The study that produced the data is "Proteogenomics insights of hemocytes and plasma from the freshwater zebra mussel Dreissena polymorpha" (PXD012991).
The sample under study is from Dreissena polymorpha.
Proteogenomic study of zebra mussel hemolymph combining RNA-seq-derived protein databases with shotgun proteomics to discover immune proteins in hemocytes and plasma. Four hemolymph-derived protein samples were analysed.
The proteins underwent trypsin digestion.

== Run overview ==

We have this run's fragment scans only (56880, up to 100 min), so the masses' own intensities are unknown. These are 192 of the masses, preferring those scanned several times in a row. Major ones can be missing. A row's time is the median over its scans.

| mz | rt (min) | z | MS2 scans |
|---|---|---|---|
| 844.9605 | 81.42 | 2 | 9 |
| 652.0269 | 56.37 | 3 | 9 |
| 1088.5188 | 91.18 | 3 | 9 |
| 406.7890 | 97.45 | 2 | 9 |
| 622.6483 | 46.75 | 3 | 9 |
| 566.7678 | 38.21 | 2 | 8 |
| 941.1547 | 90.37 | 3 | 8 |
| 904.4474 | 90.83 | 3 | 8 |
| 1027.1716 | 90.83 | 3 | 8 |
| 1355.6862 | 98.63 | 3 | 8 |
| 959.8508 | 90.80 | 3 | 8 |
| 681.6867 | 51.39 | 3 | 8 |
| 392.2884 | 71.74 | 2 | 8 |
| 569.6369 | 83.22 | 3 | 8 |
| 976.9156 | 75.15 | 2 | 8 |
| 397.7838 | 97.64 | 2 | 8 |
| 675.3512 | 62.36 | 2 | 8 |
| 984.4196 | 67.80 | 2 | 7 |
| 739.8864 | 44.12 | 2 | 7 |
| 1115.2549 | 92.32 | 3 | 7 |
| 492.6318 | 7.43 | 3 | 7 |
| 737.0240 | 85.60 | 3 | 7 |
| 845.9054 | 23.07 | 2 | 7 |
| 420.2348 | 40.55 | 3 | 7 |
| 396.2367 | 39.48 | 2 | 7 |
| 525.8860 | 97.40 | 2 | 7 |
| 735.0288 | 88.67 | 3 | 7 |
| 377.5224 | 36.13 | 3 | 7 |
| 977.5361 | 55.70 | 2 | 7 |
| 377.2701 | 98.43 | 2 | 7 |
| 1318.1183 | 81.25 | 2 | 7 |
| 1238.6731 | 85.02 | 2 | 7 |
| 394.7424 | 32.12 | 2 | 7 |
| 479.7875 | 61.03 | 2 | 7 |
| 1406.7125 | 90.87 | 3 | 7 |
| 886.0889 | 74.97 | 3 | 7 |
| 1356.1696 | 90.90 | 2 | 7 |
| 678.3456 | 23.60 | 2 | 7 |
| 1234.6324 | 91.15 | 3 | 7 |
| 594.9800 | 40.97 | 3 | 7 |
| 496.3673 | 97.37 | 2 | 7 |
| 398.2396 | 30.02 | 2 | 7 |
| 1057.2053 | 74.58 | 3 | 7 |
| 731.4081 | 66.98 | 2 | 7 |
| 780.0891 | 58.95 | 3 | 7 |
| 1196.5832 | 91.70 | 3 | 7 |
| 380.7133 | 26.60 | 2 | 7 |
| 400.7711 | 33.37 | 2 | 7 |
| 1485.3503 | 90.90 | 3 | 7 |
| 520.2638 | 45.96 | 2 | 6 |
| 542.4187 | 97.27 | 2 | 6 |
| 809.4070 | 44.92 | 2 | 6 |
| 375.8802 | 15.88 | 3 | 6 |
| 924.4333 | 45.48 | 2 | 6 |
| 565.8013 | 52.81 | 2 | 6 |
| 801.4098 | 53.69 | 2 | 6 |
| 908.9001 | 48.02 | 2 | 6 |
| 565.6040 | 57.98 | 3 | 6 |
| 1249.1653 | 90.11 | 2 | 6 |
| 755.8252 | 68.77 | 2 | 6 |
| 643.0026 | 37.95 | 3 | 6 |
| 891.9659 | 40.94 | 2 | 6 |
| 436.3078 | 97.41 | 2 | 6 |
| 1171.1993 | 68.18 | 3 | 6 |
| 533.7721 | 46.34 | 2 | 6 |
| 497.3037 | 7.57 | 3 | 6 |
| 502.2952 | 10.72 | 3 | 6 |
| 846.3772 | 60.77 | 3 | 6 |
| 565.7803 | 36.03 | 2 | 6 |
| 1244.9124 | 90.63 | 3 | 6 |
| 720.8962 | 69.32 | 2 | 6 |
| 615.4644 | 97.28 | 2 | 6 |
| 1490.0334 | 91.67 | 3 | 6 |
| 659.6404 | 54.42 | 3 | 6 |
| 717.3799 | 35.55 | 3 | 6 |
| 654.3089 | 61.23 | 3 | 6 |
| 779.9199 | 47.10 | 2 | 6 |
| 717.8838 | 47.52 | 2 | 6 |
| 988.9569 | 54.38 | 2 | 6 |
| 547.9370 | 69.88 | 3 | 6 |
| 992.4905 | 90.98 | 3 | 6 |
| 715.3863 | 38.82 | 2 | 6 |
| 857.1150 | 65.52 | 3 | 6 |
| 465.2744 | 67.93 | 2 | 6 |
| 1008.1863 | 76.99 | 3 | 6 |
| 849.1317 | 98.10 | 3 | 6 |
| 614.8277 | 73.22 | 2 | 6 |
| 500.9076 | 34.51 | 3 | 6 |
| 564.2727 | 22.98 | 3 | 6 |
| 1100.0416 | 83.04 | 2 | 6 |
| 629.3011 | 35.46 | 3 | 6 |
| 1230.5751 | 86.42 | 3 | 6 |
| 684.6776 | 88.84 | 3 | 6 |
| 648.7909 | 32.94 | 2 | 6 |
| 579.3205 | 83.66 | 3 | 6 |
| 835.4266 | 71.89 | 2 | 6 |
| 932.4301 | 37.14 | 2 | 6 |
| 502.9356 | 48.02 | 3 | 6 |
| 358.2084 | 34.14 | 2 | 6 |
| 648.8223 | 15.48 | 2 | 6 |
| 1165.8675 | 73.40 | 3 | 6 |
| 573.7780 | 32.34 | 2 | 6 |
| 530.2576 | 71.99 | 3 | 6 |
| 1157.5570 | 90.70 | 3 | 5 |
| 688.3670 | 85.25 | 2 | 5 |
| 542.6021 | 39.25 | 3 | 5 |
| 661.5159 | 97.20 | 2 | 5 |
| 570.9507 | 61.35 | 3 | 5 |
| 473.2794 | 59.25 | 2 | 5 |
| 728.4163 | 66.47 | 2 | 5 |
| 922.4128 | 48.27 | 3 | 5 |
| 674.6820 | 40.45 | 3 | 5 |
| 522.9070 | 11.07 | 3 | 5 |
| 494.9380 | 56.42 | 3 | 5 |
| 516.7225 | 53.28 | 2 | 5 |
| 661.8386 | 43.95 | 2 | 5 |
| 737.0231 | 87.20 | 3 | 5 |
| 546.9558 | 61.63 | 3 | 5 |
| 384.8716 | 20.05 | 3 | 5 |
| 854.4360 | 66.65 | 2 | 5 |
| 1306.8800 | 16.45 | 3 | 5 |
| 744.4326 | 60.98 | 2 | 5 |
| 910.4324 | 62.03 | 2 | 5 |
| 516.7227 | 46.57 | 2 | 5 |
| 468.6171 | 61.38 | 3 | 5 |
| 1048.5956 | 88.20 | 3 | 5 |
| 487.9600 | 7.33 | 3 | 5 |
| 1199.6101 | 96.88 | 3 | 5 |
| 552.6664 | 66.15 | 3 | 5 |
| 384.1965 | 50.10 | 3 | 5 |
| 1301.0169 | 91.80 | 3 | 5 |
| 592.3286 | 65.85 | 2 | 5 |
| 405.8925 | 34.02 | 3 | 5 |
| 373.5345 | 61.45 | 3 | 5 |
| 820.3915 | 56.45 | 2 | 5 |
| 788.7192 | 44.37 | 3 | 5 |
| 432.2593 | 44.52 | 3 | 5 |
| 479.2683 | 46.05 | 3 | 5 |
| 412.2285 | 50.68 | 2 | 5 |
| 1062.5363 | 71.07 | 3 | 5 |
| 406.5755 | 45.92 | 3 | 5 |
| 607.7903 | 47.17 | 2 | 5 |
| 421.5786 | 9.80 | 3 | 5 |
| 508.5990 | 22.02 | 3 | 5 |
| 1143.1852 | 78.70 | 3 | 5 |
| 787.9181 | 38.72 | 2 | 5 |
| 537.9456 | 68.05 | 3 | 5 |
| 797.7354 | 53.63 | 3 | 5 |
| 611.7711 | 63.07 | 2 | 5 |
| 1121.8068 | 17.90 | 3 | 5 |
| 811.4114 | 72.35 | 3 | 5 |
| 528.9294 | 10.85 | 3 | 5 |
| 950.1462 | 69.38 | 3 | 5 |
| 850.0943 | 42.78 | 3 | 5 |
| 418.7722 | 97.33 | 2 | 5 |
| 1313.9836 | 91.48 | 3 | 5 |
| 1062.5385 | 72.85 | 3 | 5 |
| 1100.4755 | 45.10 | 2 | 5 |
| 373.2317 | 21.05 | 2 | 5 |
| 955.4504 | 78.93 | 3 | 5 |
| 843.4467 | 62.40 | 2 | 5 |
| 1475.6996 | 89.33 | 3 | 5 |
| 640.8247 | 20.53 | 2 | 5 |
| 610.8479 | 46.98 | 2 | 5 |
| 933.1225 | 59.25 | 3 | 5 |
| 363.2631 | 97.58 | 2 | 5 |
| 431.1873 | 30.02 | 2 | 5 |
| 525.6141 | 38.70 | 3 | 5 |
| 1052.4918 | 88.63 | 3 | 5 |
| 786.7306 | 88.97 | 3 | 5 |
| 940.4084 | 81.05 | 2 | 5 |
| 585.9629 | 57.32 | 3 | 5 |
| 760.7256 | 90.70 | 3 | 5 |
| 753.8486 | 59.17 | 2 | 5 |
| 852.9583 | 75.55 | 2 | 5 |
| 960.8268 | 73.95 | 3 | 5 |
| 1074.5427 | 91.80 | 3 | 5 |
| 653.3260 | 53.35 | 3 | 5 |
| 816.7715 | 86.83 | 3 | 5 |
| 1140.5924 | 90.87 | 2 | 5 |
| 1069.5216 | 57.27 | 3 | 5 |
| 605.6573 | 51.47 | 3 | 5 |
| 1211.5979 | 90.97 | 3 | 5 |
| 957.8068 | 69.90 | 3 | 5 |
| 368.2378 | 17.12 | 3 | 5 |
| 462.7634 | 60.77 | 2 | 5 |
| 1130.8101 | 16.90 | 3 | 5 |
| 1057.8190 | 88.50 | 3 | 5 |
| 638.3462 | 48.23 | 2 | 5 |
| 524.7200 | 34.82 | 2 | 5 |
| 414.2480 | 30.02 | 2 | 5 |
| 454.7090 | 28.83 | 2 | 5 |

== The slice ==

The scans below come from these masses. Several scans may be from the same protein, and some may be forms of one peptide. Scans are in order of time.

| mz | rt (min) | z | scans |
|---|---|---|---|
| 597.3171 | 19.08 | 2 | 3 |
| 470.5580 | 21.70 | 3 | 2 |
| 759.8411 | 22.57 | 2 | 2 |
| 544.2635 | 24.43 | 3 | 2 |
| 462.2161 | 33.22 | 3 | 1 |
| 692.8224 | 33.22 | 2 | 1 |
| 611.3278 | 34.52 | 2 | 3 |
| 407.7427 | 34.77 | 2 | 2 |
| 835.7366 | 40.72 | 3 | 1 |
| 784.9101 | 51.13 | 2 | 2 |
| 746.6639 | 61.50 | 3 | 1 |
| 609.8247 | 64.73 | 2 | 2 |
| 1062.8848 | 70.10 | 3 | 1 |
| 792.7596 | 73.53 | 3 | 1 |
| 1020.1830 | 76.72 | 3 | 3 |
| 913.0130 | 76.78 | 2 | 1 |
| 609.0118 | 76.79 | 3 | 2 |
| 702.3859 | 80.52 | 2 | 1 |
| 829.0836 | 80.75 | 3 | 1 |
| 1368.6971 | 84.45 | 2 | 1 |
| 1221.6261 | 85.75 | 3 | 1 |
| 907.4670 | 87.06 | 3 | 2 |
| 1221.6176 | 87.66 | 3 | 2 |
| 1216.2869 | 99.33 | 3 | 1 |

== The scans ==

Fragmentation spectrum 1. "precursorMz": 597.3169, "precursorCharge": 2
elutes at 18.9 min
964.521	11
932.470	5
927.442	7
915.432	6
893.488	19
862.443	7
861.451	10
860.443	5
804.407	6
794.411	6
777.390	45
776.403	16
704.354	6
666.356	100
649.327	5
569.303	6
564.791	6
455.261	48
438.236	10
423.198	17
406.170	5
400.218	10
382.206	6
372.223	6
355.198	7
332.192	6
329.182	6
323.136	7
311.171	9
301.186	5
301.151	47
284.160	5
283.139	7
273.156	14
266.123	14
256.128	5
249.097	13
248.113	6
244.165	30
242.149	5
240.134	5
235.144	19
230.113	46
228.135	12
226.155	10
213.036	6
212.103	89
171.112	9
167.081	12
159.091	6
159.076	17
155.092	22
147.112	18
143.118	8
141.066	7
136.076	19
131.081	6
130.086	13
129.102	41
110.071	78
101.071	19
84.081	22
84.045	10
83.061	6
Matched peaks:
y6: 666.356
b3-H2O: 212.103
y4: 455.261
b4: 301.151
b3: 230.113
y7-NH3: 777.390
y1-H2O: 129.102
y2: 244.165
K-NH3 immonium: 84.081
y8: 893.488
Q immonium: 101.071
y1: 147.112
int. PNPN: 423.198
b2: 159.076
a4: 273.156
y1-NH3: 130.086
int. VQ: 228.135
y9: 964.521
Q-NH3 immonium: 84.045
y4-NH3: 438.236
b5: 400.218
y2-H2O: 226.155
int. AV: 171.112
int. AV-CO: 143.118
b2-H2O: 141.066
b4-H2O: 283.139
y7: 794.411
y5: 569.303
a2: 131.081
b5-H2O: 382.206
a5: 372.223
int. SAAV: 329.182
int. AAV: 242.149
y6-NH3: 649.327
Likeliest peptide: ASAAVQPNPNPK
ID confidence: very high, 99%
From: aldehyde dehydrogenase (NAD(+)) (DPMN_103504, A0A9D4HA63)

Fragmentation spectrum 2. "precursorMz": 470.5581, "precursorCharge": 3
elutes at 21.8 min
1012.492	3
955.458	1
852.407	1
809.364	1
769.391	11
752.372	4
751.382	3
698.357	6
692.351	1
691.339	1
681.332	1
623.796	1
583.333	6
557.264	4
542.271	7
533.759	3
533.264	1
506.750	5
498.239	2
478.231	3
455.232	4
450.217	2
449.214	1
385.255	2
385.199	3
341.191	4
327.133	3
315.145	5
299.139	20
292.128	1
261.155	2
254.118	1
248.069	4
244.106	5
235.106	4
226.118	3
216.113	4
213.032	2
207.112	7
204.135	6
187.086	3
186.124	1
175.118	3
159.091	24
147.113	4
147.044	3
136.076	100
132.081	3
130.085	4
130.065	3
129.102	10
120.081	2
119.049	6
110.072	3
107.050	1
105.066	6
Matched peaks:
Y immonium: 136.076
W immonium: 159.091
a2: 299.139
y7: 769.391
y1-H2O: 129.102
y10++: 542.271
int. YA-CO: 207.112
y6: 698.357
y5: 583.333
y2: 204.135
int. AGW: 315.145
int. GW: 244.106
y9++: 506.750
y1: 147.113
int. YA: 235.106
y3: 341.191
int. GW-CO: 216.113
y7-NH3: 752.372
y1-NH3: 130.085
y4: 455.232
y7++: 385.199
b2: 327.133
y9: 1012.492
y7-H2O: 751.382
y8++: 478.231
y10-NH3++: 533.759
H immonium: 110.072
y9-NH3++: 498.239
y8: 955.458
y11++: 623.796
int. YAG: 292.128
y10-H2O++: 533.264
y2-H2O: 186.124
y6-NH3: 681.332
Likeliest peptide: YYAGWADKNHGK
ID confidence: very high, 99%
From: aldehyde dehydrogenase (NAD(+)) (DPMN_103504, A0A9D4HA63)

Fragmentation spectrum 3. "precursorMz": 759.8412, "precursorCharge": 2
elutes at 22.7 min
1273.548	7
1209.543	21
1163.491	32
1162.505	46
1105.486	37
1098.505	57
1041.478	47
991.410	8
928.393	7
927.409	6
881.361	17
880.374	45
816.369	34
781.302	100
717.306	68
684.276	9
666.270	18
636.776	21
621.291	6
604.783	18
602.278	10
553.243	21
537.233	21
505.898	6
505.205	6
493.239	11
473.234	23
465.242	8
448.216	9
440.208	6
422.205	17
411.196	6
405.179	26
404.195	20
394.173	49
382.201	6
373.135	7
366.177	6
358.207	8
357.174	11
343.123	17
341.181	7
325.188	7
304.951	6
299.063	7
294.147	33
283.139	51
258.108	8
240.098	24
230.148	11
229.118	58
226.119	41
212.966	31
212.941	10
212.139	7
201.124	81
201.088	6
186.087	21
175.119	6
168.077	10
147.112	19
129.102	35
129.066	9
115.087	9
Matched peaks:
y6: 781.302
a2: 201.124
y6-CH4SO: 717.306
b2: 229.118
y10-CH4SO: 1098.505
int. QGP: 283.139
y9-CH4SO: 1041.478
y10: 1162.505
y7: 880.374
int. PQ: 226.119
y9: 1105.486
y1-H2O: 129.102
y7-CH4SO: 816.369
y2: 294.147
y3-NH3: 405.179
int. EQ-H2O: 240.098
y4-CH4SO: 473.234
y9++: 553.243
y4: 537.233
int. QG: 186.087
y11-H2O++: 636.776
y3-H2O: 404.195
y1: 147.112
y5: 666.270
y3: 422.205
b5-H2O: 493.239
y2-CH4SO: 230.148
b3: 357.174
y5-CH4SO: 602.278
int. EQ: 258.108
y8-NH3: 991.410
y3-CH4SO: 358.207
int. PQV: 325.188
int. EDQ: 373.135
y11-NH3: 1273.548
b6-H2O: 621.291
int. QGPQ: 411.196
Likeliest peptide: VEQGPQVDEDQM[Oxidation]K
ID confidence: very high, 99%
From: aldehyde dehydrogenase (NAD(+)) (DPMN_103504, A0A9D4HA63)

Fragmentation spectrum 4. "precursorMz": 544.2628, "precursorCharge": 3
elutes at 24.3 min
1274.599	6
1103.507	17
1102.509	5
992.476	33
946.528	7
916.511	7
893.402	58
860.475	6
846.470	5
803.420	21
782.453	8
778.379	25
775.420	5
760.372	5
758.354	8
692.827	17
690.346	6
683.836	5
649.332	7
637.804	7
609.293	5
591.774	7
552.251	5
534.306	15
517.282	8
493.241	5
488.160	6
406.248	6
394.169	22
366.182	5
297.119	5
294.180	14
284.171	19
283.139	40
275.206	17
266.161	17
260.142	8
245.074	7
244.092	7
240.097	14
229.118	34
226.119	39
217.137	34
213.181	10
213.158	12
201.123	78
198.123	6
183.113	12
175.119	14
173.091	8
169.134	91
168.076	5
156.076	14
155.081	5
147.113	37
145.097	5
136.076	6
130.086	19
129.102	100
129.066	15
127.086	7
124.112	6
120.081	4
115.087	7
Against scan 3, this peptide measures about 112.10 Da heavier. The peaks in common include scan 3's b2 and y1. Moved by the same mass: that scan's y2 to 406.248 (y3 here), y3 to 534.306 (y4 here), y4 to 649.332 (y5 here), y5 to 778.379 (y6 here), y6 to 893.402 (y7 here).
Matched peaks:
y1-H2O: 129.102
a2: 201.123
y7: 893.402
int. QGP: 283.139
y1: 147.113
b2: 229.118
y8: 992.476
y6: 778.379
y1-NH3: 130.086
y2: 275.206
y12-H2O++: 692.827
y9-NH3: 1103.507
y4: 534.306
y4-NH3: 517.282
y11++: 637.804
y5: 649.332
int. DEDQ: 488.160
y3: 406.248
y11: 1274.599
y10++: 609.293
b5-H2O: 493.241
y9-H2O: 1102.509
y6-H2O: 760.372
y9-NH3++: 552.251
Likeliest peptide: VEQGPQVDEDQMKK
ID confidence: very high, 99%
From: aldehyde dehydrogenase (NAD(+)) (DPMN_103504, A0A9D4HA63)

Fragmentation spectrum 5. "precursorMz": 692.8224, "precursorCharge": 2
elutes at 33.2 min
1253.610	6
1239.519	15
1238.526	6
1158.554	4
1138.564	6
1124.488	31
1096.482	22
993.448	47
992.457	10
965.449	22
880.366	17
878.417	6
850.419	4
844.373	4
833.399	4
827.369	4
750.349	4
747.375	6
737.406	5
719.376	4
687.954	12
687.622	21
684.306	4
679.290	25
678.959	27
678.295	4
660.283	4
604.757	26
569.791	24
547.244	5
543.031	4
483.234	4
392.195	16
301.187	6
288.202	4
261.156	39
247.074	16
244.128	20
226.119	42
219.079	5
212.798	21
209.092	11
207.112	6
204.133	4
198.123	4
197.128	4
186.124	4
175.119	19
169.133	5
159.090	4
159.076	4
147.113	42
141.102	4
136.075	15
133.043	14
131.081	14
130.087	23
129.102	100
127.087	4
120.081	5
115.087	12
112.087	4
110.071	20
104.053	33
Matched peaks:
y1-H2O: 129.102
b9: 993.448
y1: 147.113
y2: 261.156
M immonium: 104.053
b10: 1124.488
y10++: 569.791
y1-NH3: 130.087
a9: 965.449
y2-NH3: 244.128
b8: 880.366
y3: 392.195
b2: 247.074
Y immonium: 136.075
b11: 1238.526
y11: 1253.610
y10: 1138.564
a2: 219.079
precursor-NH3++: 684.306
R-NH3 immonium: 112.087
b6: 660.283
Likeliest peptide: MDAGERGYLMNK
ID confidence: very high, 98%
From: aldehyde dehydrogenase (NAD(+)) (DPMN_103504, A0A9D4HA63)

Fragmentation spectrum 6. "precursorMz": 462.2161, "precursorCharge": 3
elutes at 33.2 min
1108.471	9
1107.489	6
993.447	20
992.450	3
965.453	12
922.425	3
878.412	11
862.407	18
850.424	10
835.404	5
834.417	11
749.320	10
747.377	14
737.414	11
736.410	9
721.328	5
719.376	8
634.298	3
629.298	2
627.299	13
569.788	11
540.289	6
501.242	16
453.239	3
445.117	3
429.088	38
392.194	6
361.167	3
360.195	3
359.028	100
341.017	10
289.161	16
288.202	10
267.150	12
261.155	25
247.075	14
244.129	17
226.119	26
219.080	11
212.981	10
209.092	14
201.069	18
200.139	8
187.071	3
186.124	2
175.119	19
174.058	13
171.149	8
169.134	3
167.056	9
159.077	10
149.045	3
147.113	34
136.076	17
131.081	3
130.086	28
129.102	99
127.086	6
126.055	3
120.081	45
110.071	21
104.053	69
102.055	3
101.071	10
Same neutral mass as scan 5, in a different charge state and at about the same time. The peaks in common include scan 5's b2, b9, y1, y2, y3 and y10++.
Matched peaks:
y1-H2O: 129.102
M immonium: 104.053
y1: 147.113
y1-NH3: 130.086
y2: 261.155
b9: 993.447
Y immonium: 136.076
y2-NH3: 244.129
b2: 247.075
y11++: 627.299
a9: 965.453
y10++: 569.788
a2: 219.080
y3: 392.194
y2++: 131.081
E immonium: 102.055
Likeliest peptide: MDAGERGYLMNK
ID confidence: high, 90%
From: aldehyde dehydrogenase (NAD(+)) (DPMN_103504, A0A9D4HA63)

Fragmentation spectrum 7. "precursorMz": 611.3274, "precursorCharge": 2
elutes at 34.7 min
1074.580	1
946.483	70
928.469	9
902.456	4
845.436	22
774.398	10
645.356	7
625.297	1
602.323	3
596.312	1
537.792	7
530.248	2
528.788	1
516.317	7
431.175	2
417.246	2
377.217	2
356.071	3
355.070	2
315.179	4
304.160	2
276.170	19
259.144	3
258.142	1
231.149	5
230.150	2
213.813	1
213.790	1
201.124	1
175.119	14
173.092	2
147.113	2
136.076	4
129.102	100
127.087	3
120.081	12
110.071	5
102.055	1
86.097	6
Matched peaks:
y8: 946.483
y7: 845.436
b2: 276.170
y1: 175.119
F immonium: 120.081
y6: 774.398
y8-H2O: 928.469
y5: 645.356
y4: 516.317
y9++: 537.792
L/I immonium: 86.097
b2-NH3: 259.144
precursor-H2O++: 602.323
b3: 377.217
y2: 304.160
y3: 417.246
int. KT: 230.150
int. TA: 173.092
int. TAEE: 431.175
y9-H2O++: 528.788
E immonium: 102.055
y9: 1074.580
Likeliest peptide: FKTAEEVIER
ID confidence: very high, 99%
From: aldehyde dehydrogenase (NAD(+)) (DPMN_103504, A0A9D4HA63)

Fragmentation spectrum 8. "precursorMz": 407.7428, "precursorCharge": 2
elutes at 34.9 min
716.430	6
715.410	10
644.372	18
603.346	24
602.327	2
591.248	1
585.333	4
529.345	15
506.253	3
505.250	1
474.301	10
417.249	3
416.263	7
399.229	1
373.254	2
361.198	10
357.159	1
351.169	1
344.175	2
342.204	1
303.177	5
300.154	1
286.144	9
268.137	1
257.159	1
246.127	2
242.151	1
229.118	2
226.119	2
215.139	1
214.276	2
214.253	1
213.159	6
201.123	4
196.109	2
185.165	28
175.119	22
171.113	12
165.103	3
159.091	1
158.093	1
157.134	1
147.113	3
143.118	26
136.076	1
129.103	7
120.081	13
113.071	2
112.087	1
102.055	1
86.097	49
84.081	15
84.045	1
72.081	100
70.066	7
Matched peaks:
V immonium: 72.081
L/I immonium: 86.097
a2: 143.118
y1: 175.119
y5: 644.372
y4: 529.345
b2: 171.113
y6: 715.410
y3: 416.263
y2: 303.177
int. DL-CO: 201.123
int. DL: 229.118
int. IQ: 242.151
Q-NH3 immonium: 84.045
y1-NH3: 158.093
R-NH3 immonium: 112.087
int. DLI: 342.204
int. ADL: 300.154
Likeliest peptide: VADLIQR
ID confidence: very high, 99%
From: aldehyde dehydrogenase (NAD(+)) (DPMN_103504, A0A9D4HA63)

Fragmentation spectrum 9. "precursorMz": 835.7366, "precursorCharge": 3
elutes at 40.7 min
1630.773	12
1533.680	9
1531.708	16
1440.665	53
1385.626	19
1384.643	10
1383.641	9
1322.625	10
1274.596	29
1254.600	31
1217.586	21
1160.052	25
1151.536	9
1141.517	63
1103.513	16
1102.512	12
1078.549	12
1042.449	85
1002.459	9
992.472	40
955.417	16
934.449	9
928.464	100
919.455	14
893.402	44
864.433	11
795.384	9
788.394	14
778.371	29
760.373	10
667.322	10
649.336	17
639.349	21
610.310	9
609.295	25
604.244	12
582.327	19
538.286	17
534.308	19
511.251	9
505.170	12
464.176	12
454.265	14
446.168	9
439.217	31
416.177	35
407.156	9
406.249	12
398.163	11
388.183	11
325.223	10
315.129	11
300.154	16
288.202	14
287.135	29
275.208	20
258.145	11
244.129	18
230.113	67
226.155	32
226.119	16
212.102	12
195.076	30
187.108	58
Compared with scan 4, this peptide measures about 874.42 Da heavier. Recurring here: scan 4's y3, y4, y5, y6, y7, y8, y10++ and y11.
Matched peaks:
y16++: 928.464
b2: 187.108
y7: 893.402
y8: 992.472
int. PK: 226.155
y11: 1274.596
y6: 778.371
y21++: 1160.052
y10++: 609.295
y10: 1217.586
int. PKVEQG: 639.349
y2: 275.208
y4: 534.308
int. PKVEQ: 582.327
y12-NH3: 1385.626
b3: 244.129
y5: 649.336
y13: 1531.708
y9-NH3: 1103.513
b3-H2O: 226.119
y16-H2O++: 919.455
int. PKVE: 454.265
y3: 406.249
y9-H2O: 1102.512
y14: 1630.773
b5: 388.183
int. EQG: 315.129
y6-H2O: 760.373
y12-H2O: 1384.643
int. PKV: 325.223
y21-NH3++: 1151.536
int. SGFD: 407.156
Likeliest peptide: SVGSGFDPKVEQGPQVDEDQMKK
ID confidence: very high, 99%
From: aldehyde dehydrogenase (NAD(+)) (DPMN_103504, A0A9D4HA63)
Likely co-fragmented peptide: TQGEIVSC[Carbamidomethyl]QEVYEK/2 at m/z 835.39, with b2 230.113, b3 287.135, b4 416.177, y3 439.217, y4 538.286, y6 795.384, y7 955.417, y8 1042.449, y9 1141.517, y10 1254.600, y11 1383.641, y12 1440.665

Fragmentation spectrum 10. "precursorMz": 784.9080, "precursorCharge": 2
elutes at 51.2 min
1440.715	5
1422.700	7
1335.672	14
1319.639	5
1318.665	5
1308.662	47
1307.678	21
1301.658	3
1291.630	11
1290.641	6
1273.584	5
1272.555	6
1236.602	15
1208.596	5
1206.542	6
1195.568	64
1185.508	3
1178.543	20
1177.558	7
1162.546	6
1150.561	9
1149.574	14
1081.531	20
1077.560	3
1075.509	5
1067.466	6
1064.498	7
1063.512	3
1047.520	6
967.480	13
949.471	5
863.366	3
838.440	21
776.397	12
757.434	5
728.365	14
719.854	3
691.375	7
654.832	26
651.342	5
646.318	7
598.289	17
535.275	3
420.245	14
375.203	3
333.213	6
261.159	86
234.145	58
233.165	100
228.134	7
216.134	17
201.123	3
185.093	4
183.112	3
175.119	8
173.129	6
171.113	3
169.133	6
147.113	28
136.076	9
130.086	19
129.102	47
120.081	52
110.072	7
Matched peaks:
a2: 233.165
b2: 261.159
y10: 1195.568
y2: 234.145
F immonium: 120.081
y11: 1308.662
y1-H2O: 129.102
y1: 147.113
y11++: 654.832
a11: 1307.678
y7: 838.440
y10-NH3: 1178.543
y9: 1081.531
y1-NH3: 130.086
y10++: 598.289
y2-H2O: 216.134
b10: 1236.602
b11: 1335.672
y4: 420.245
y12++: 728.365
b9: 1149.574
y8: 967.480
precursor-NH3++: 776.397
y11-NH3: 1291.630
y6: 691.375
int. IN: 228.134
y9-NH3: 1064.498
y11-NH3++: 646.318
b12: 1422.700
y10-H2O: 1177.558
y3: 333.213
y11-H2O: 1290.641
y8-H2O: 949.471
y9-H2O: 1063.512
y5: 535.275
y12-NH3++: 719.854
int. FIN: 375.203
Likeliest peptide: LFINNEFRDSVSK
ID confidence: very high, 99%
From: aldehyde dehydrogenase (NAD(+)) (DPMN_103504, A0A9D4HA63)

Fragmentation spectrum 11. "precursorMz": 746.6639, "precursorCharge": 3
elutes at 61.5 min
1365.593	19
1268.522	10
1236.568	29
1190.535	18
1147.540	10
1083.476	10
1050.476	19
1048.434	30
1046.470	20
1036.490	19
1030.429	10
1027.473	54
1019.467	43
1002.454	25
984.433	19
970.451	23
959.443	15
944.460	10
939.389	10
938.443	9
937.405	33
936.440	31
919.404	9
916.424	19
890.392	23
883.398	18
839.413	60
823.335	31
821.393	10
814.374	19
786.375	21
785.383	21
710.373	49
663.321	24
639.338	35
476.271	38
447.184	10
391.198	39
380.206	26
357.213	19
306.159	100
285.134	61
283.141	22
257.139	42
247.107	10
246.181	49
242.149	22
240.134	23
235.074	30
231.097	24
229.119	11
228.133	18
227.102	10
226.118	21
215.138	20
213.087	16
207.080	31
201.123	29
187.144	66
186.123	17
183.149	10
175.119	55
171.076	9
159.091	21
Matched peaks:
y7: 839.413
y9: 1027.473
y2: 246.181
y6: 710.373
y4: 476.271
y5: 639.338
a2: 207.080
b10: 1048.434
b2: 235.074
y18++: 1002.454
y8: 970.451
y3-H2O: 357.213
y16++: 916.424
b10-CH4SO: 984.433
y10: 1190.535
y7-H2O: 821.393
b10-H2O: 1030.429
b12: 1268.522
b9: 919.404
b2-CH4SO: 171.076
Likeliest peptide: M[Oxidation]SGN[Deamidated]GRELGEYGMEAYTEVK
ID confidence: high, 95%
From: aldehyde dehydrogenase (NAD(+)) (DPMN_103504, A0A9D4HA63)

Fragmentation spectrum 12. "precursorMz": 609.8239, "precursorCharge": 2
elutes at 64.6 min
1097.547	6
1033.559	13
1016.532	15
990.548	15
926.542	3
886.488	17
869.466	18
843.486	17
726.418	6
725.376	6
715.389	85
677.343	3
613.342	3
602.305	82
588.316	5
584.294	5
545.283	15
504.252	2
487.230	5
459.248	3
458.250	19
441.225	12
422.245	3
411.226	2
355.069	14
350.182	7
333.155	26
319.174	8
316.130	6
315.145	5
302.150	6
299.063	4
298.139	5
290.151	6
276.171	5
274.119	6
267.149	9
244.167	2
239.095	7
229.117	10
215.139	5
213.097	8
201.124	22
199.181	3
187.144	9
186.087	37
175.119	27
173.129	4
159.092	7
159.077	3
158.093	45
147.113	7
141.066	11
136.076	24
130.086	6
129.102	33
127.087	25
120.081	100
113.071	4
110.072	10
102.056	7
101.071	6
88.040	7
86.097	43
Matched peaks:
F immonium: 120.081
y6: 715.389
y5: 602.305
a2: 158.093
L/I immonium: 86.097
b2: 186.087
y1: 175.119
b3: 333.155
y3: 458.250
y7-NH3: 869.466
y7: 886.488
y4: 545.283
y8-NH3: 1016.532
y8: 1033.559
y3-NH3: 441.225
int. FK[Carbamyl]: 319.174
W immonium: 159.092
b3-NH3: 316.130
y5-H2O: 584.294
b4-NH3: 487.230
b3-H2O: 315.145
b4: 504.252
Likeliest peptide: NAFK[Carbamyl]LGSPWR
ID confidence: high, 90%
From: aldehyde dehydrogenase (NAD(+)) (DPMN_103504, A0A9D4HA63)

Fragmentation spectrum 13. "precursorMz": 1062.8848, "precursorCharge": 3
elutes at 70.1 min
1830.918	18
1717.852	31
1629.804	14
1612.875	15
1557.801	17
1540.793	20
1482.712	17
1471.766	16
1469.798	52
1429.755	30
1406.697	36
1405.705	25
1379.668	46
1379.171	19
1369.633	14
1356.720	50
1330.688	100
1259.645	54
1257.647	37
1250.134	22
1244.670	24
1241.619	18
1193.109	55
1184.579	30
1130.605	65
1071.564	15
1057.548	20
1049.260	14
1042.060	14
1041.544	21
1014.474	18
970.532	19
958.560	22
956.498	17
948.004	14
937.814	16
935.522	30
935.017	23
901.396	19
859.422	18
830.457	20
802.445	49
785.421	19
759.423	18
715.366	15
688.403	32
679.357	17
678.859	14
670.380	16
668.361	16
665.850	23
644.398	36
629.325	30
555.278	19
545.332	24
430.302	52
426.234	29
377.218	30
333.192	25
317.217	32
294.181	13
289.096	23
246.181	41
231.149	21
Matched peaks:
y13: 1330.688
y11: 1130.605
y23++: 1193.109
y12: 1259.645
y4: 430.302
b14: 1469.798
b13: 1356.720
b7: 802.445
b26++ isotope: 1379.668
y2: 246.181
b12: 1257.647
y6: 644.398
y3: 317.217
b6: 688.403
y16: 1717.852
y14: 1429.755
y23-NH3++: 1184.579
b3: 377.218
b12++: 629.325
int. PTIN: 426.234
y27++: 1405.705
y5: 545.332
int. C[Carbamidomethyl]Q: 289.096
y13++: 665.850
y24++: 1250.134
y9: 958.560
b20++: 1057.548
y8: 830.457
y15-NH3: 1540.793
int. PATGEV: 555.278
b26++: 1379.171
b7-NH3: 785.421
b9: 970.532
y12-H2O: 1241.619
y17: 1830.918
y16++: 859.422
y7: 759.423
y18-H2O++: 956.498
y15: 1557.801
b13++ isotope: 679.357
b6-H2O: 670.380
y14++: 715.366
b10: 1071.564
b15: 1629.804
b13++: 678.859
Likeliest peptide: KTFPTINPATGEVIC[Carbamidomethyl]QVAEGDKADVDLAVK
ID confidence: very high, 99%
From: aldehyde dehydrogenase (NAD(+)) (DPMN_103504, A0A9D4HA63)

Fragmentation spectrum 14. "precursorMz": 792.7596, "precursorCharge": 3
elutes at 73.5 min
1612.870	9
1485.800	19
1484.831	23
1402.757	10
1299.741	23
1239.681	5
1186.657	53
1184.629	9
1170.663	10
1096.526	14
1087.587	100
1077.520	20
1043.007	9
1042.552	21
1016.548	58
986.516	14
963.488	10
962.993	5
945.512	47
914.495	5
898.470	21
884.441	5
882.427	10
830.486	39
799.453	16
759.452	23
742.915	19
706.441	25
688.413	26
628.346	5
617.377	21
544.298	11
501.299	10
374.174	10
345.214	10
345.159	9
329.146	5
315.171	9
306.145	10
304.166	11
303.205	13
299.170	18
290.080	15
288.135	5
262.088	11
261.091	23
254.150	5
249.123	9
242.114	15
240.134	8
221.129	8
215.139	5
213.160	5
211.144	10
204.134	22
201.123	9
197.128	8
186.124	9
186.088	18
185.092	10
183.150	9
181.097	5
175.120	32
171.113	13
Matched peaks:
y11: 1087.587
y10: 1016.548
y12: 1186.657
y9: 945.512
y8: 830.486
y1: 175.120
y6: 688.413
y13: 1299.741
y7: 759.452
y15: 1484.831
y5: 617.377
b11: 1077.520
y15++: 742.915
int. IGQ: 299.170
int. GQ: 186.088
y16++: 799.453
y20++: 986.516
int. IG: 171.113
b3: 304.166
y11++: 544.298
int. GFT: 306.145
int. FT: 249.123
int. FT-CO: 221.129
int. GFT-H2O: 288.135
int. LV: 213.160
int. AADA: 329.146
y18++: 914.495
Likeliest peptide: VGFTGSTEIGQLVAADAAASNLKR
ID confidence: very high, 99%
From: aldehyde dehydrogenase (NAD(+)) (DPMN_103504, A0A9D4HA63)

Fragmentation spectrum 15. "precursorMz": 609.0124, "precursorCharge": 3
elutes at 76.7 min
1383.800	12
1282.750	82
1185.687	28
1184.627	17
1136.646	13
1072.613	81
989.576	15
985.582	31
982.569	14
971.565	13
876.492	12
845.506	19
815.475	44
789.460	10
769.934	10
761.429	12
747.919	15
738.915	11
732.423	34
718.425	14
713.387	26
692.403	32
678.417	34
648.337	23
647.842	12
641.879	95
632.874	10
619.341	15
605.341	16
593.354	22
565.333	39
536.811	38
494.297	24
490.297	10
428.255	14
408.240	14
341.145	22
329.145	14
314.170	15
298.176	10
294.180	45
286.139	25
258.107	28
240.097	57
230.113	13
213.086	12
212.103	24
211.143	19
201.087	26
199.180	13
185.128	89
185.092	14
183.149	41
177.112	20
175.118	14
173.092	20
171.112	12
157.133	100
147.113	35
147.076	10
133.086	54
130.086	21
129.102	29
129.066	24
Matched peaks:
a2: 157.133
y12++: 641.879
b2: 185.128
y12: 1282.750
y10: 1072.613
int. EQ-H2O: 240.097
y2: 294.180
y7: 815.475
int. PL-CO: 183.149
y5: 565.333
y10++: 536.811
y1: 147.113
y6: 678.417
y13++: 692.403
y9: 985.582
y1-H2O: 129.102
int. EQ: 258.107
y11: 1185.687
int. AE: 201.087
int. QT-H2O: 212.103
y4: 494.297
y11++: 593.354
y1-NH3: 130.086
int. AE-CO: 173.092
int. PL: 211.143
int. PLSGLH: 605.341
b3: 314.170
y14-NH3++: 747.919
int. AEQ: 329.145
y7++: 408.240
int. QT: 230.113
y13: 1383.800
int. GL: 171.112
y12-H2O++: 632.874
int. PLS: 298.176
Likeliest peptide: LAEQTPLSGLHIASLFK
ID confidence: very high, 99%
From: aldehyde dehydrogenase (NAD(+)) (DPMN_103504, A0A9D4HA63)
Likely co-fragmented peptide: GDIILQSDHIIETLTR/3 at m/z 608.67, with y1 175.118, b3 286.139, y4 490.297, y5 619.341, y6 732.423, y7 845.506, y8 982.569, y10 1184.627

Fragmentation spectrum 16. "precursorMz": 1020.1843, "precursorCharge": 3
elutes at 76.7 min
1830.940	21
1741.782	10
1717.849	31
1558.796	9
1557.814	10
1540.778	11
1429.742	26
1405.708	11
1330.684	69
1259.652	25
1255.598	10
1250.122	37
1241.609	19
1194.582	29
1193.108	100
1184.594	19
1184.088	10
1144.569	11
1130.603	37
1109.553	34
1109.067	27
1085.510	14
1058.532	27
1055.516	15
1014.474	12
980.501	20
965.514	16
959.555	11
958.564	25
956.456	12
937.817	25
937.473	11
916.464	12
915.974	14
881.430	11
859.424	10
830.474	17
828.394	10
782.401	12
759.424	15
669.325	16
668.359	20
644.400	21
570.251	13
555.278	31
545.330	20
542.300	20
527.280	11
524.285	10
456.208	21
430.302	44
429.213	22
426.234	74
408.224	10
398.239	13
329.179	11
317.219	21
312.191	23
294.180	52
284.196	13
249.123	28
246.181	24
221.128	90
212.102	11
Relative to scan 13, the neutral mass is about 128.10 Da lighter. The peaks in common include that scan's y14, y15, y16, y16++, y17, y23++, y24++ and y27++. Moved by the same mass: that scan's b3 to 249.123 (b2 here).
Matched peaks:
y23++: 1193.108
a2: 221.128
int. PTIN: 426.234
y13: 1330.684
int. PTI-H2O: 294.180
y4: 430.302
y11: 1130.603
y24++: 1250.122
y16: 1717.849
int. PATGEV: 555.278
b2: 249.123
y21++: 1109.067
y20++: 1058.532
y14: 1429.742
y9: 958.564
y12: 1259.652
y2: 246.181
int. PTI: 312.191
b4-H2O: 429.213
y6: 644.400
y3: 317.219
y17: 1830.940
int. PATGE: 456.208
y5: 545.330
b5-H2O: 542.300
y24-NH3++: 1241.609
y23-NH3++: 1184.594
y8: 830.474
y18++: 965.514
y7: 759.424
y17++: 915.974
int. LAV: 284.196
y22++: 1144.569
y27++: 1405.708
y15-NH3: 1540.778
int. NP: 212.102
y23-H2O++: 1184.088
y16++: 859.424
y15: 1557.814
Likeliest peptide: TFPTINPATGEVIC[Carbamidomethyl]QVAEGDKADVDLAVK
ID confidence: very high, 99%
From: aldehyde dehydrogenase (NAD(+)) (DPMN_103504, A0A9D4HA63)

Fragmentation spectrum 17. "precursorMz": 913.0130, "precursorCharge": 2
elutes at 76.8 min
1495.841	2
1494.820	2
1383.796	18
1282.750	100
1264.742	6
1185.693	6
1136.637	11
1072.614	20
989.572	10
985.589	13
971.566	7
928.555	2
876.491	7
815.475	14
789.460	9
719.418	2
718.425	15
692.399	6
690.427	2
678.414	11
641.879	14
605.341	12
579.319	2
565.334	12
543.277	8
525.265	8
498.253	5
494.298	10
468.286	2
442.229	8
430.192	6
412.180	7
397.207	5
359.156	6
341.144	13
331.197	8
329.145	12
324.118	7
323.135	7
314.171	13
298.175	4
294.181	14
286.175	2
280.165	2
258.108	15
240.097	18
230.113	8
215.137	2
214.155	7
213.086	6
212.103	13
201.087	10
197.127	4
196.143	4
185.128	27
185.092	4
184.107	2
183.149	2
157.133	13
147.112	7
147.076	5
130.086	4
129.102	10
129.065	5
The same neutral mass as scan 15, in a different charge state and at about the same time. Shared peaks include that scan's y7, y9, y10, y11, y12, y12++, y13 and y13++.
Matched peaks:
y12: 1282.750
b2: 185.128
y10: 1072.614
int. EQ-H2O: 240.097
y13: 1383.796
int. EQ: 258.108
y12++: 641.879
y7: 815.475
y2: 294.181
y9: 985.589
int. EQT-H2O: 341.144
a2: 157.133
b3: 314.171
int. QT-H2O: 212.103
int. PLSGLH: 605.341
y5: 565.334
int. AEQ: 329.145
y6: 678.414
y1-H2O: 129.102
y4: 494.298
int. AE: 201.087
b5: 543.277
b5-H2O: 525.265
b4: 442.229
int. QT: 230.113
y1: 147.112
y12-H2O: 1264.742
y11: 1185.693
y13++: 692.399
int. EQT: 359.156
int. AEQT: 430.192
y1-NH3: 130.086
int. PLS: 298.175
y14-NH3: 1494.820
a3: 286.175
y8: 928.555
int. PLS-H2O: 280.165
Likeliest peptide: LAEQTPLSGLHIASLFK
ID confidence: very high, 99%
From: aldehyde dehydrogenase (NAD(+)) (DPMN_103504, A0A9D4HA63)

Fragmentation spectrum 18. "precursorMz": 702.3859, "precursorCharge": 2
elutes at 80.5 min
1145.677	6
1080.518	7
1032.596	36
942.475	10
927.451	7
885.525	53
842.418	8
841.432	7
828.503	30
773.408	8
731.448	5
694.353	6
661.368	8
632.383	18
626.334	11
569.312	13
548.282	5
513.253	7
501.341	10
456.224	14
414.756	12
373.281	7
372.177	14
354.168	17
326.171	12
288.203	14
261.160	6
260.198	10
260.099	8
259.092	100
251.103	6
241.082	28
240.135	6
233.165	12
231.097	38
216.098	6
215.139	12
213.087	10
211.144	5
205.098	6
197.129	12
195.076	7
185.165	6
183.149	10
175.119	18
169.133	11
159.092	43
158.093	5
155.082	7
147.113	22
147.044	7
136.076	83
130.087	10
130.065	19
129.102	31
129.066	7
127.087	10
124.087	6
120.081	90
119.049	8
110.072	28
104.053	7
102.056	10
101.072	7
Matched peaks:
b2: 259.092
F immonium: 120.081
y8: 885.525
a2: 231.097
y9: 1032.596
y1-H2O: 129.102
y7: 828.503
b2-H2O: 241.082
y1: 147.113
y5: 632.383
b3-H2O: 354.168
b3: 372.177
int. PVMQI: 569.312
y7++: 414.756
int. PV: 197.129
int. IF-CO: 233.165
int. PV-CO: 169.133
y2: 260.198
a1: 102.056
y4: 501.341
int. GP-CO: 127.087
y1-NH3: 130.087
y3: 373.281
int. GP: 155.082
Q immonium: 101.072
M immonium: 104.053
y10: 1145.677
int. IF: 261.160
int. FG: 205.098
y6: 731.448
Likeliest peptide: EEIFGPVMQIIK
ID confidence: very high, 99%
From: aldehyde dehydrogenase (NAD(+)) (DPMN_103504, A0A9D4HA63)

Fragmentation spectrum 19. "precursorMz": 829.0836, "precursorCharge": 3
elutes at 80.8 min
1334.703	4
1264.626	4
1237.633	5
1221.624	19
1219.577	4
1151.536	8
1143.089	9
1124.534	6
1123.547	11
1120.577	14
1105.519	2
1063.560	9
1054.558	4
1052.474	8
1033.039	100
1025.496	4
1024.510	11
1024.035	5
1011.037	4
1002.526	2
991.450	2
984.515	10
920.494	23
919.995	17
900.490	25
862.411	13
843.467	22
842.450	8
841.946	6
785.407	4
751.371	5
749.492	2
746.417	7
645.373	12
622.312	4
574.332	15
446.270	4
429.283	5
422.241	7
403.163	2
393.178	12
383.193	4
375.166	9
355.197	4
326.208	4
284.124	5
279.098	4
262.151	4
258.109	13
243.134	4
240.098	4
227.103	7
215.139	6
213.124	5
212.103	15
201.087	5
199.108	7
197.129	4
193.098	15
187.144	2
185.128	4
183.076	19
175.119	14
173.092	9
Matched peaks: none
Likeliest peptide: none found

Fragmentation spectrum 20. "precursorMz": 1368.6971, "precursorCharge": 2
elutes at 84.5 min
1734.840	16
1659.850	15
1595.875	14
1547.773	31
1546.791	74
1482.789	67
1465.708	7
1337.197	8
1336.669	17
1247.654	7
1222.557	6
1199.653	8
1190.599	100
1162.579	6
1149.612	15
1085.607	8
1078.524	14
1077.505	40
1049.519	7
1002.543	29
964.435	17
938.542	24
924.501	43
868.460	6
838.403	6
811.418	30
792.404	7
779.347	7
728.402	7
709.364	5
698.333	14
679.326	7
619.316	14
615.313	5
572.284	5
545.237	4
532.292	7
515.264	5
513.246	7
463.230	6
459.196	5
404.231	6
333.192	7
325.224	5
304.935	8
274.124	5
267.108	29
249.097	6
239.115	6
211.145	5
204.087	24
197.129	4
Matched peaks:
b11: 1190.599
y12: 1546.791
y12-CH4SO: 1482.789
b10: 1077.505
b2: 267.108
y8: 1002.543
y8-CH4SO: 938.542
b9: 964.435
b15: 1734.840
y9: 1149.612
y13: 1659.850
b6: 619.316
y13-CH4SO: 1595.875
y10-CH4SO: 1199.653
y9-CH4SO: 1085.607
b7: 779.347
y4: 532.292
a10: 1049.519
y5: 679.326
y2: 333.192
y6: 792.404
int. PVGVC[Carbamidomethyl]: 513.246
b2-H2O: 249.097
y3: 404.231
a2: 239.115
b4: 463.230
y4-NH3: 515.264
int. IP: 211.145
int. PV: 197.129
Likeliest peptide: HEPVGVC[Carbamidomethyl]GQIIPWNFPLLM[Oxidation]QAWK
ID confidence: very high, 99%
From: aldehyde dehydrogenase (NAD(+)) (DPMN_103504, A0A9D4HA63)

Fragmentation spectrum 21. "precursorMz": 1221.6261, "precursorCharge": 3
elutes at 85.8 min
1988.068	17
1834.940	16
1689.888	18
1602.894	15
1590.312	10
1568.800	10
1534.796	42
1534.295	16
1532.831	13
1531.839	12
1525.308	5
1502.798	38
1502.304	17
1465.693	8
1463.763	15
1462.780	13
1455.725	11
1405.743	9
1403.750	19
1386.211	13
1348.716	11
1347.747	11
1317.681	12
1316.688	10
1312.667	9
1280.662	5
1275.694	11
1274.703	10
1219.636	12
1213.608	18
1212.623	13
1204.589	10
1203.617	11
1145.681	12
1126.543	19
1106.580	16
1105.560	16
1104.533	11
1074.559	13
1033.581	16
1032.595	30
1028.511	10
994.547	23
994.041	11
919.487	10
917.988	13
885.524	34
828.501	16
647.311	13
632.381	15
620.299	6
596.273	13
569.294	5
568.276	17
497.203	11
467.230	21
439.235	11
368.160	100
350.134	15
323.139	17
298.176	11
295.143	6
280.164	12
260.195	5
Against scan 18, this peptide measures about 2259.10 Da heavier. The peaks in common include that scan's y2, y5, y7, y8, y9 and y10.
Matched peaks:
b3: 368.160
y27++ isotope: 1534.796
y8: 885.524
y9: 1032.595
b4: 467.230
y12: 1403.750
a5: 568.276
y27++: 1534.295
y7: 828.501
y14: 1602.894
int. FSD: 350.134
y5: 632.381
b5: 596.273
y13 isotope: 1532.831
int. PTV-H2O: 280.164
y10: 1145.681
y13: 1531.839
int. PTV: 298.176
a4: 439.235
y11: 1274.703
y28-NH3++: 1590.312
y2: 260.195
y27-H2O++: 1525.308
Likeliest peptide: GYFVEPTVFSDVKDDM[Oxidation]TIAKEEIFGPVMQIIK
ID confidence: high, 90%
From: aldehyde dehydrogenase (NAD(+)) (DPMN_103504, A0A9D4HA63)

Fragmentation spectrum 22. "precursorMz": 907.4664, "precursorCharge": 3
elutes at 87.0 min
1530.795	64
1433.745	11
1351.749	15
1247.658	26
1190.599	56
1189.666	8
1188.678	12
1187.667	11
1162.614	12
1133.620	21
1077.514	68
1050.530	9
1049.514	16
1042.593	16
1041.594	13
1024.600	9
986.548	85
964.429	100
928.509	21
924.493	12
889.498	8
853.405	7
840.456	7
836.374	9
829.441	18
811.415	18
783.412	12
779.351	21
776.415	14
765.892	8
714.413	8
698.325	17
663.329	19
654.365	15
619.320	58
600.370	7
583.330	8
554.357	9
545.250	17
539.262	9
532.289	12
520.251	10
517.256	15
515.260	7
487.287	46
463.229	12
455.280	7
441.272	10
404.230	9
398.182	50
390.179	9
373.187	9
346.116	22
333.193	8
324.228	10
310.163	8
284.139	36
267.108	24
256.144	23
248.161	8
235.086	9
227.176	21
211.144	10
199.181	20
Relative to scan 20, this peptide measures about 16.00 Da lighter. Shared peaks include that scan's b6, b7, b9, b10, b11, y2, y3 and y4. Shifted by that mass: that scan's y5 to 663.329, y6 to 776.415, y8 to 986.548, y9 to 1133.620, y12 to 1530.795.
Matched peaks:
b9: 964.429
y8: 986.548
b10: 1077.514
y12: 1530.795
b6: 619.320
b11: 1190.599
int. PWN: 398.182
int. PW: 284.139
y10: 1247.658
b2: 267.108
int. PW-CO: 256.144
int. C[Carbamidomethyl]GQ: 346.116
y9: 1133.620
b7: 779.351
y5: 663.329
int. PWNF: 545.250
a10: 1049.514
int. PLLMQA: 654.365
y6: 776.415
b4: 463.229
y4: 532.289
y11: 1433.745
b5: 520.251
int. IIP: 324.228
int. IP: 211.144
b8: 836.374
b10++: 539.262
b7++: 390.179
y3: 404.230
y12++: 765.892
y2: 333.193
int. PLLMQ: 583.330
b6++: 310.163
y7: 889.498
y4-NH3: 515.260
Likeliest peptide: HEPVGVC[Carbamidomethyl]GQIIPWNFPLLMQAWK
ID confidence: very high, 99%
From: aldehyde dehydrogenase (NAD(+)) (DPMN_103504, A0A9D4HA63)
Likely co-fragmented peptide: ILVDLIKNDYYVNLLVDNLPAATK/3 at m/z 906.51, with b2 227.176, y2 248.161, b4 441.272, y5 487.287, b5 554.357, y6 600.370, y7 714.413, y8 829.441, y9 928.509, b9 1024.600, y10 1041.594, b10 1187.667

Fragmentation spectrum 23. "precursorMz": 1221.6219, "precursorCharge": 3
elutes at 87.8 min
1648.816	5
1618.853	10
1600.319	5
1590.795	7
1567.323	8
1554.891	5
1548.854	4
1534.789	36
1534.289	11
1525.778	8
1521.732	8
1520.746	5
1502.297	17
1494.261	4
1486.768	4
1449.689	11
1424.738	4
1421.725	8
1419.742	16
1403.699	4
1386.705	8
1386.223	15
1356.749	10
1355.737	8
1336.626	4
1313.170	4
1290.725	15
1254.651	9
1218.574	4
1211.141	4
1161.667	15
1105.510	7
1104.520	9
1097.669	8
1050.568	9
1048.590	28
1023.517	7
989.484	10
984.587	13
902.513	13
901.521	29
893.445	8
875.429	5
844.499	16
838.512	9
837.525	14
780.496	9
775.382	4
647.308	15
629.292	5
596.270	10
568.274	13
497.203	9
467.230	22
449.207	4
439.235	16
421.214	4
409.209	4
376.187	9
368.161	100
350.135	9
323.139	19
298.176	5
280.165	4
The same precursor as scan 21, but 2 min later. A modification may sit on another residue here, which would move the fragments between the two sites. The peaks in common include scan 21's b3, b4, b5 and y27++.
Matched peaks:
b3: 368.161
y27++ isotope: 1534.789
y8: 901.521
y9: 1048.590
b4: 467.230
y27-CH4SO++: 1502.297
y12: 1419.742
y7: 844.499
a4: 439.235
int. PTVFSD: 647.308
y11: 1290.725
y10: 1161.667
y8-CH4SO: 837.525
a5: 568.274
y9-CH4SO: 984.587
b26-H2O++: 1449.689
y27++: 1534.289
b5: 596.270
int. FSD: 350.135
int. FVE: 376.187
y7-CH4SO: 780.496
y10-CH4SO: 1097.669
b8: 893.445
y27-NH3++: 1525.778
y14-CH4SO: 1554.891
b8-H2O: 875.429
int. PTV: 298.176
int. VFSD: 449.207
int. PTV-H2O: 280.165
y21++: 1211.141
Likeliest peptide: GYFVEPTVFSDVKDDMTIAKEEIFGPVM[Oxidation]QIIK
ID confidence: high, 90%
From: aldehyde dehydrogenase (NAD(+)) (DPMN_103504, A0A9D4HA63)

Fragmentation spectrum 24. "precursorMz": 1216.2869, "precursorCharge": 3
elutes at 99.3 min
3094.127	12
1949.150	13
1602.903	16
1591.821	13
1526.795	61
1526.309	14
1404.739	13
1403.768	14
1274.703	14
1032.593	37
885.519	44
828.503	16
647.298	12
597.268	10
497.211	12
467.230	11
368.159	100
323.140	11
Relative to scan 23, this peptide measures about 16.01 Da lighter. Recurring here: that scan's b3 and b4. Shifted by that mass: scan 23's y7 to 828.503, y8 to 885.519, y9 to 1032.593, y11 to 1274.703, y12 to 1403.768.
Matched peaks:
b3: 368.159
y8: 885.519
y9: 1032.593
y7: 828.503
y14: 1602.903
y11: 1274.703
y12: 1403.768
y27++: 1526.309
b4: 467.230
Likeliest peptide: GYFVEPTVFSDVKDDMTIAKEEIFGPVMQIIK
ID confidence: high, 90%
From: aldehyde dehydrogenase (NAD(+)) (DPMN_103504, A0A9D4HA63)

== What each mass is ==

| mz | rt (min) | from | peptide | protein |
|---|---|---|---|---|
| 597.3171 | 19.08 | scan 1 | ASAAVQPNPNPK | aldehyde dehydrogenase (NAD(+)) (A0A9D4HA63) |
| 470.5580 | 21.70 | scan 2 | YYAGWADKNHGK | aldehyde dehydrogenase (NAD(+)) (A0A9D4HA63) |
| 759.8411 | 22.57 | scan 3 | VEQGPQVDEDQM[Oxidation]K | aldehyde dehydrogenase (NAD(+)) (A0A9D4HA63) |
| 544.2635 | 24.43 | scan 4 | VEQGPQVDEDQMKK | aldehyde dehydrogenase (NAD(+)) (A0A9D4HA63) |
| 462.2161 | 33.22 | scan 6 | MDAGERGYLMNK | aldehyde dehydrogenase (NAD(+)) (A0A9D4HA63) |
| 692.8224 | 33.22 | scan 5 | MDAGERGYLMNK | aldehyde dehydrogenase (NAD(+)) (A0A9D4HA63) |
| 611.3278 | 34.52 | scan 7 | FKTAEEVIER | aldehyde dehydrogenase (NAD(+)) (A0A9D4HA63) |
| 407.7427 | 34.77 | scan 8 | VADLIQR | aldehyde dehydrogenase (NAD(+)) (A0A9D4HA63) |
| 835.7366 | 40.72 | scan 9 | SVGSGFDPKVEQGPQVDEDQMKK | aldehyde dehydrogenase (NAD(+)) (A0A9D4HA63) |
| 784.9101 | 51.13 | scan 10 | LFINNEFRDSVSK | aldehyde dehydrogenase (NAD(+)) (A0A9D4HA63) |
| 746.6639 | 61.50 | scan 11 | M[Oxidation]SGN[Deamidated]GRELGEYGMEAYTEVK | aldehyde dehydrogenase (NAD(+)) (A0A9D4HA63) |
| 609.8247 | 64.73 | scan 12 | NAFK[Carbamyl]LGSPWR | aldehyde dehydrogenase (NAD(+)) (A0A9D4HA63) |
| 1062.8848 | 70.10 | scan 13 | KTFPTINPATGEVIC[Carbamidomethyl]QVAEGDKADVDLAVK | aldehyde dehydrogenase (NAD(+)) (A0A9D4HA63) |
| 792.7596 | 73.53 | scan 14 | VGFTGSTEIGQLVAADAAASNLKR | aldehyde dehydrogenase (NAD(+)) (A0A9D4HA63) |
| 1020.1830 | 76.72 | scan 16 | TFPTINPATGEVIC[Carbamidomethyl]QVAEGDKADVDLAVK | aldehyde dehydrogenase (NAD(+)) (A0A9D4HA63) |
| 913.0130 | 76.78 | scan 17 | LAEQTPLSGLHIASLFK | aldehyde dehydrogenase (NAD(+)) (A0A9D4HA63) |
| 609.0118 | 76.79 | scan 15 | LAEQTPLSGLHIASLFK | aldehyde dehydrogenase (NAD(+)) (A0A9D4HA63) |
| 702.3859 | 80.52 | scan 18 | EEIFGPVMQIIK | aldehyde dehydrogenase (NAD(+)) (A0A9D4HA63) |
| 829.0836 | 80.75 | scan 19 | not assigned | - |
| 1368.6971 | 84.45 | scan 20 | HEPVGVC[Carbamidomethyl]GQIIPWNFPLLM[Oxidation]QAWK | aldehyde dehydrogenase (NAD(+)) (A0A9D4HA63) |
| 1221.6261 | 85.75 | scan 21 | GYFVEPTVFSDVKDDM[Oxidation]TIAKEEIFGPVMQIIK | aldehyde dehydrogenase (NAD(+)) (A0A9D4HA63) |
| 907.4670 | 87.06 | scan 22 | HEPVGVC[Carbamidomethyl]GQIIPWNFPLLMQAWK | aldehyde dehydrogenase (NAD(+)) (A0A9D4HA63) |
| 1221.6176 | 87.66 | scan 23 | GYFVEPTVFSDVKDDMTIAKEEIFGPVM[Oxidation]QIIK | aldehyde dehydrogenase (NAD(+)) (A0A9D4HA63) |
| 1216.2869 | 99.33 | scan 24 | GYFVEPTVFSDVKDDMTIAKEEIFGPVMQIIK | aldehyde dehydrogenase (NAD(+)) (A0A9D4HA63) |

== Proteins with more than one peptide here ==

- Scans 1, 2, 3, 4, 5, 6, 7, 8, 9, 10, 11, 12, 13, 14, 15, 16, 17, 18, 20, 21, 22, 23 and 24: 18 peptides of aldehyde dehydrogenase (NAD(+)) (DPMN_103504, A0A9D4HA63). These scans cover residues 25-36, 42-84, 88-97, 99-117, 151-162, 176-198, 213-229, 261-284, 350-372, 398-439 and 490-509 of its 520 residues.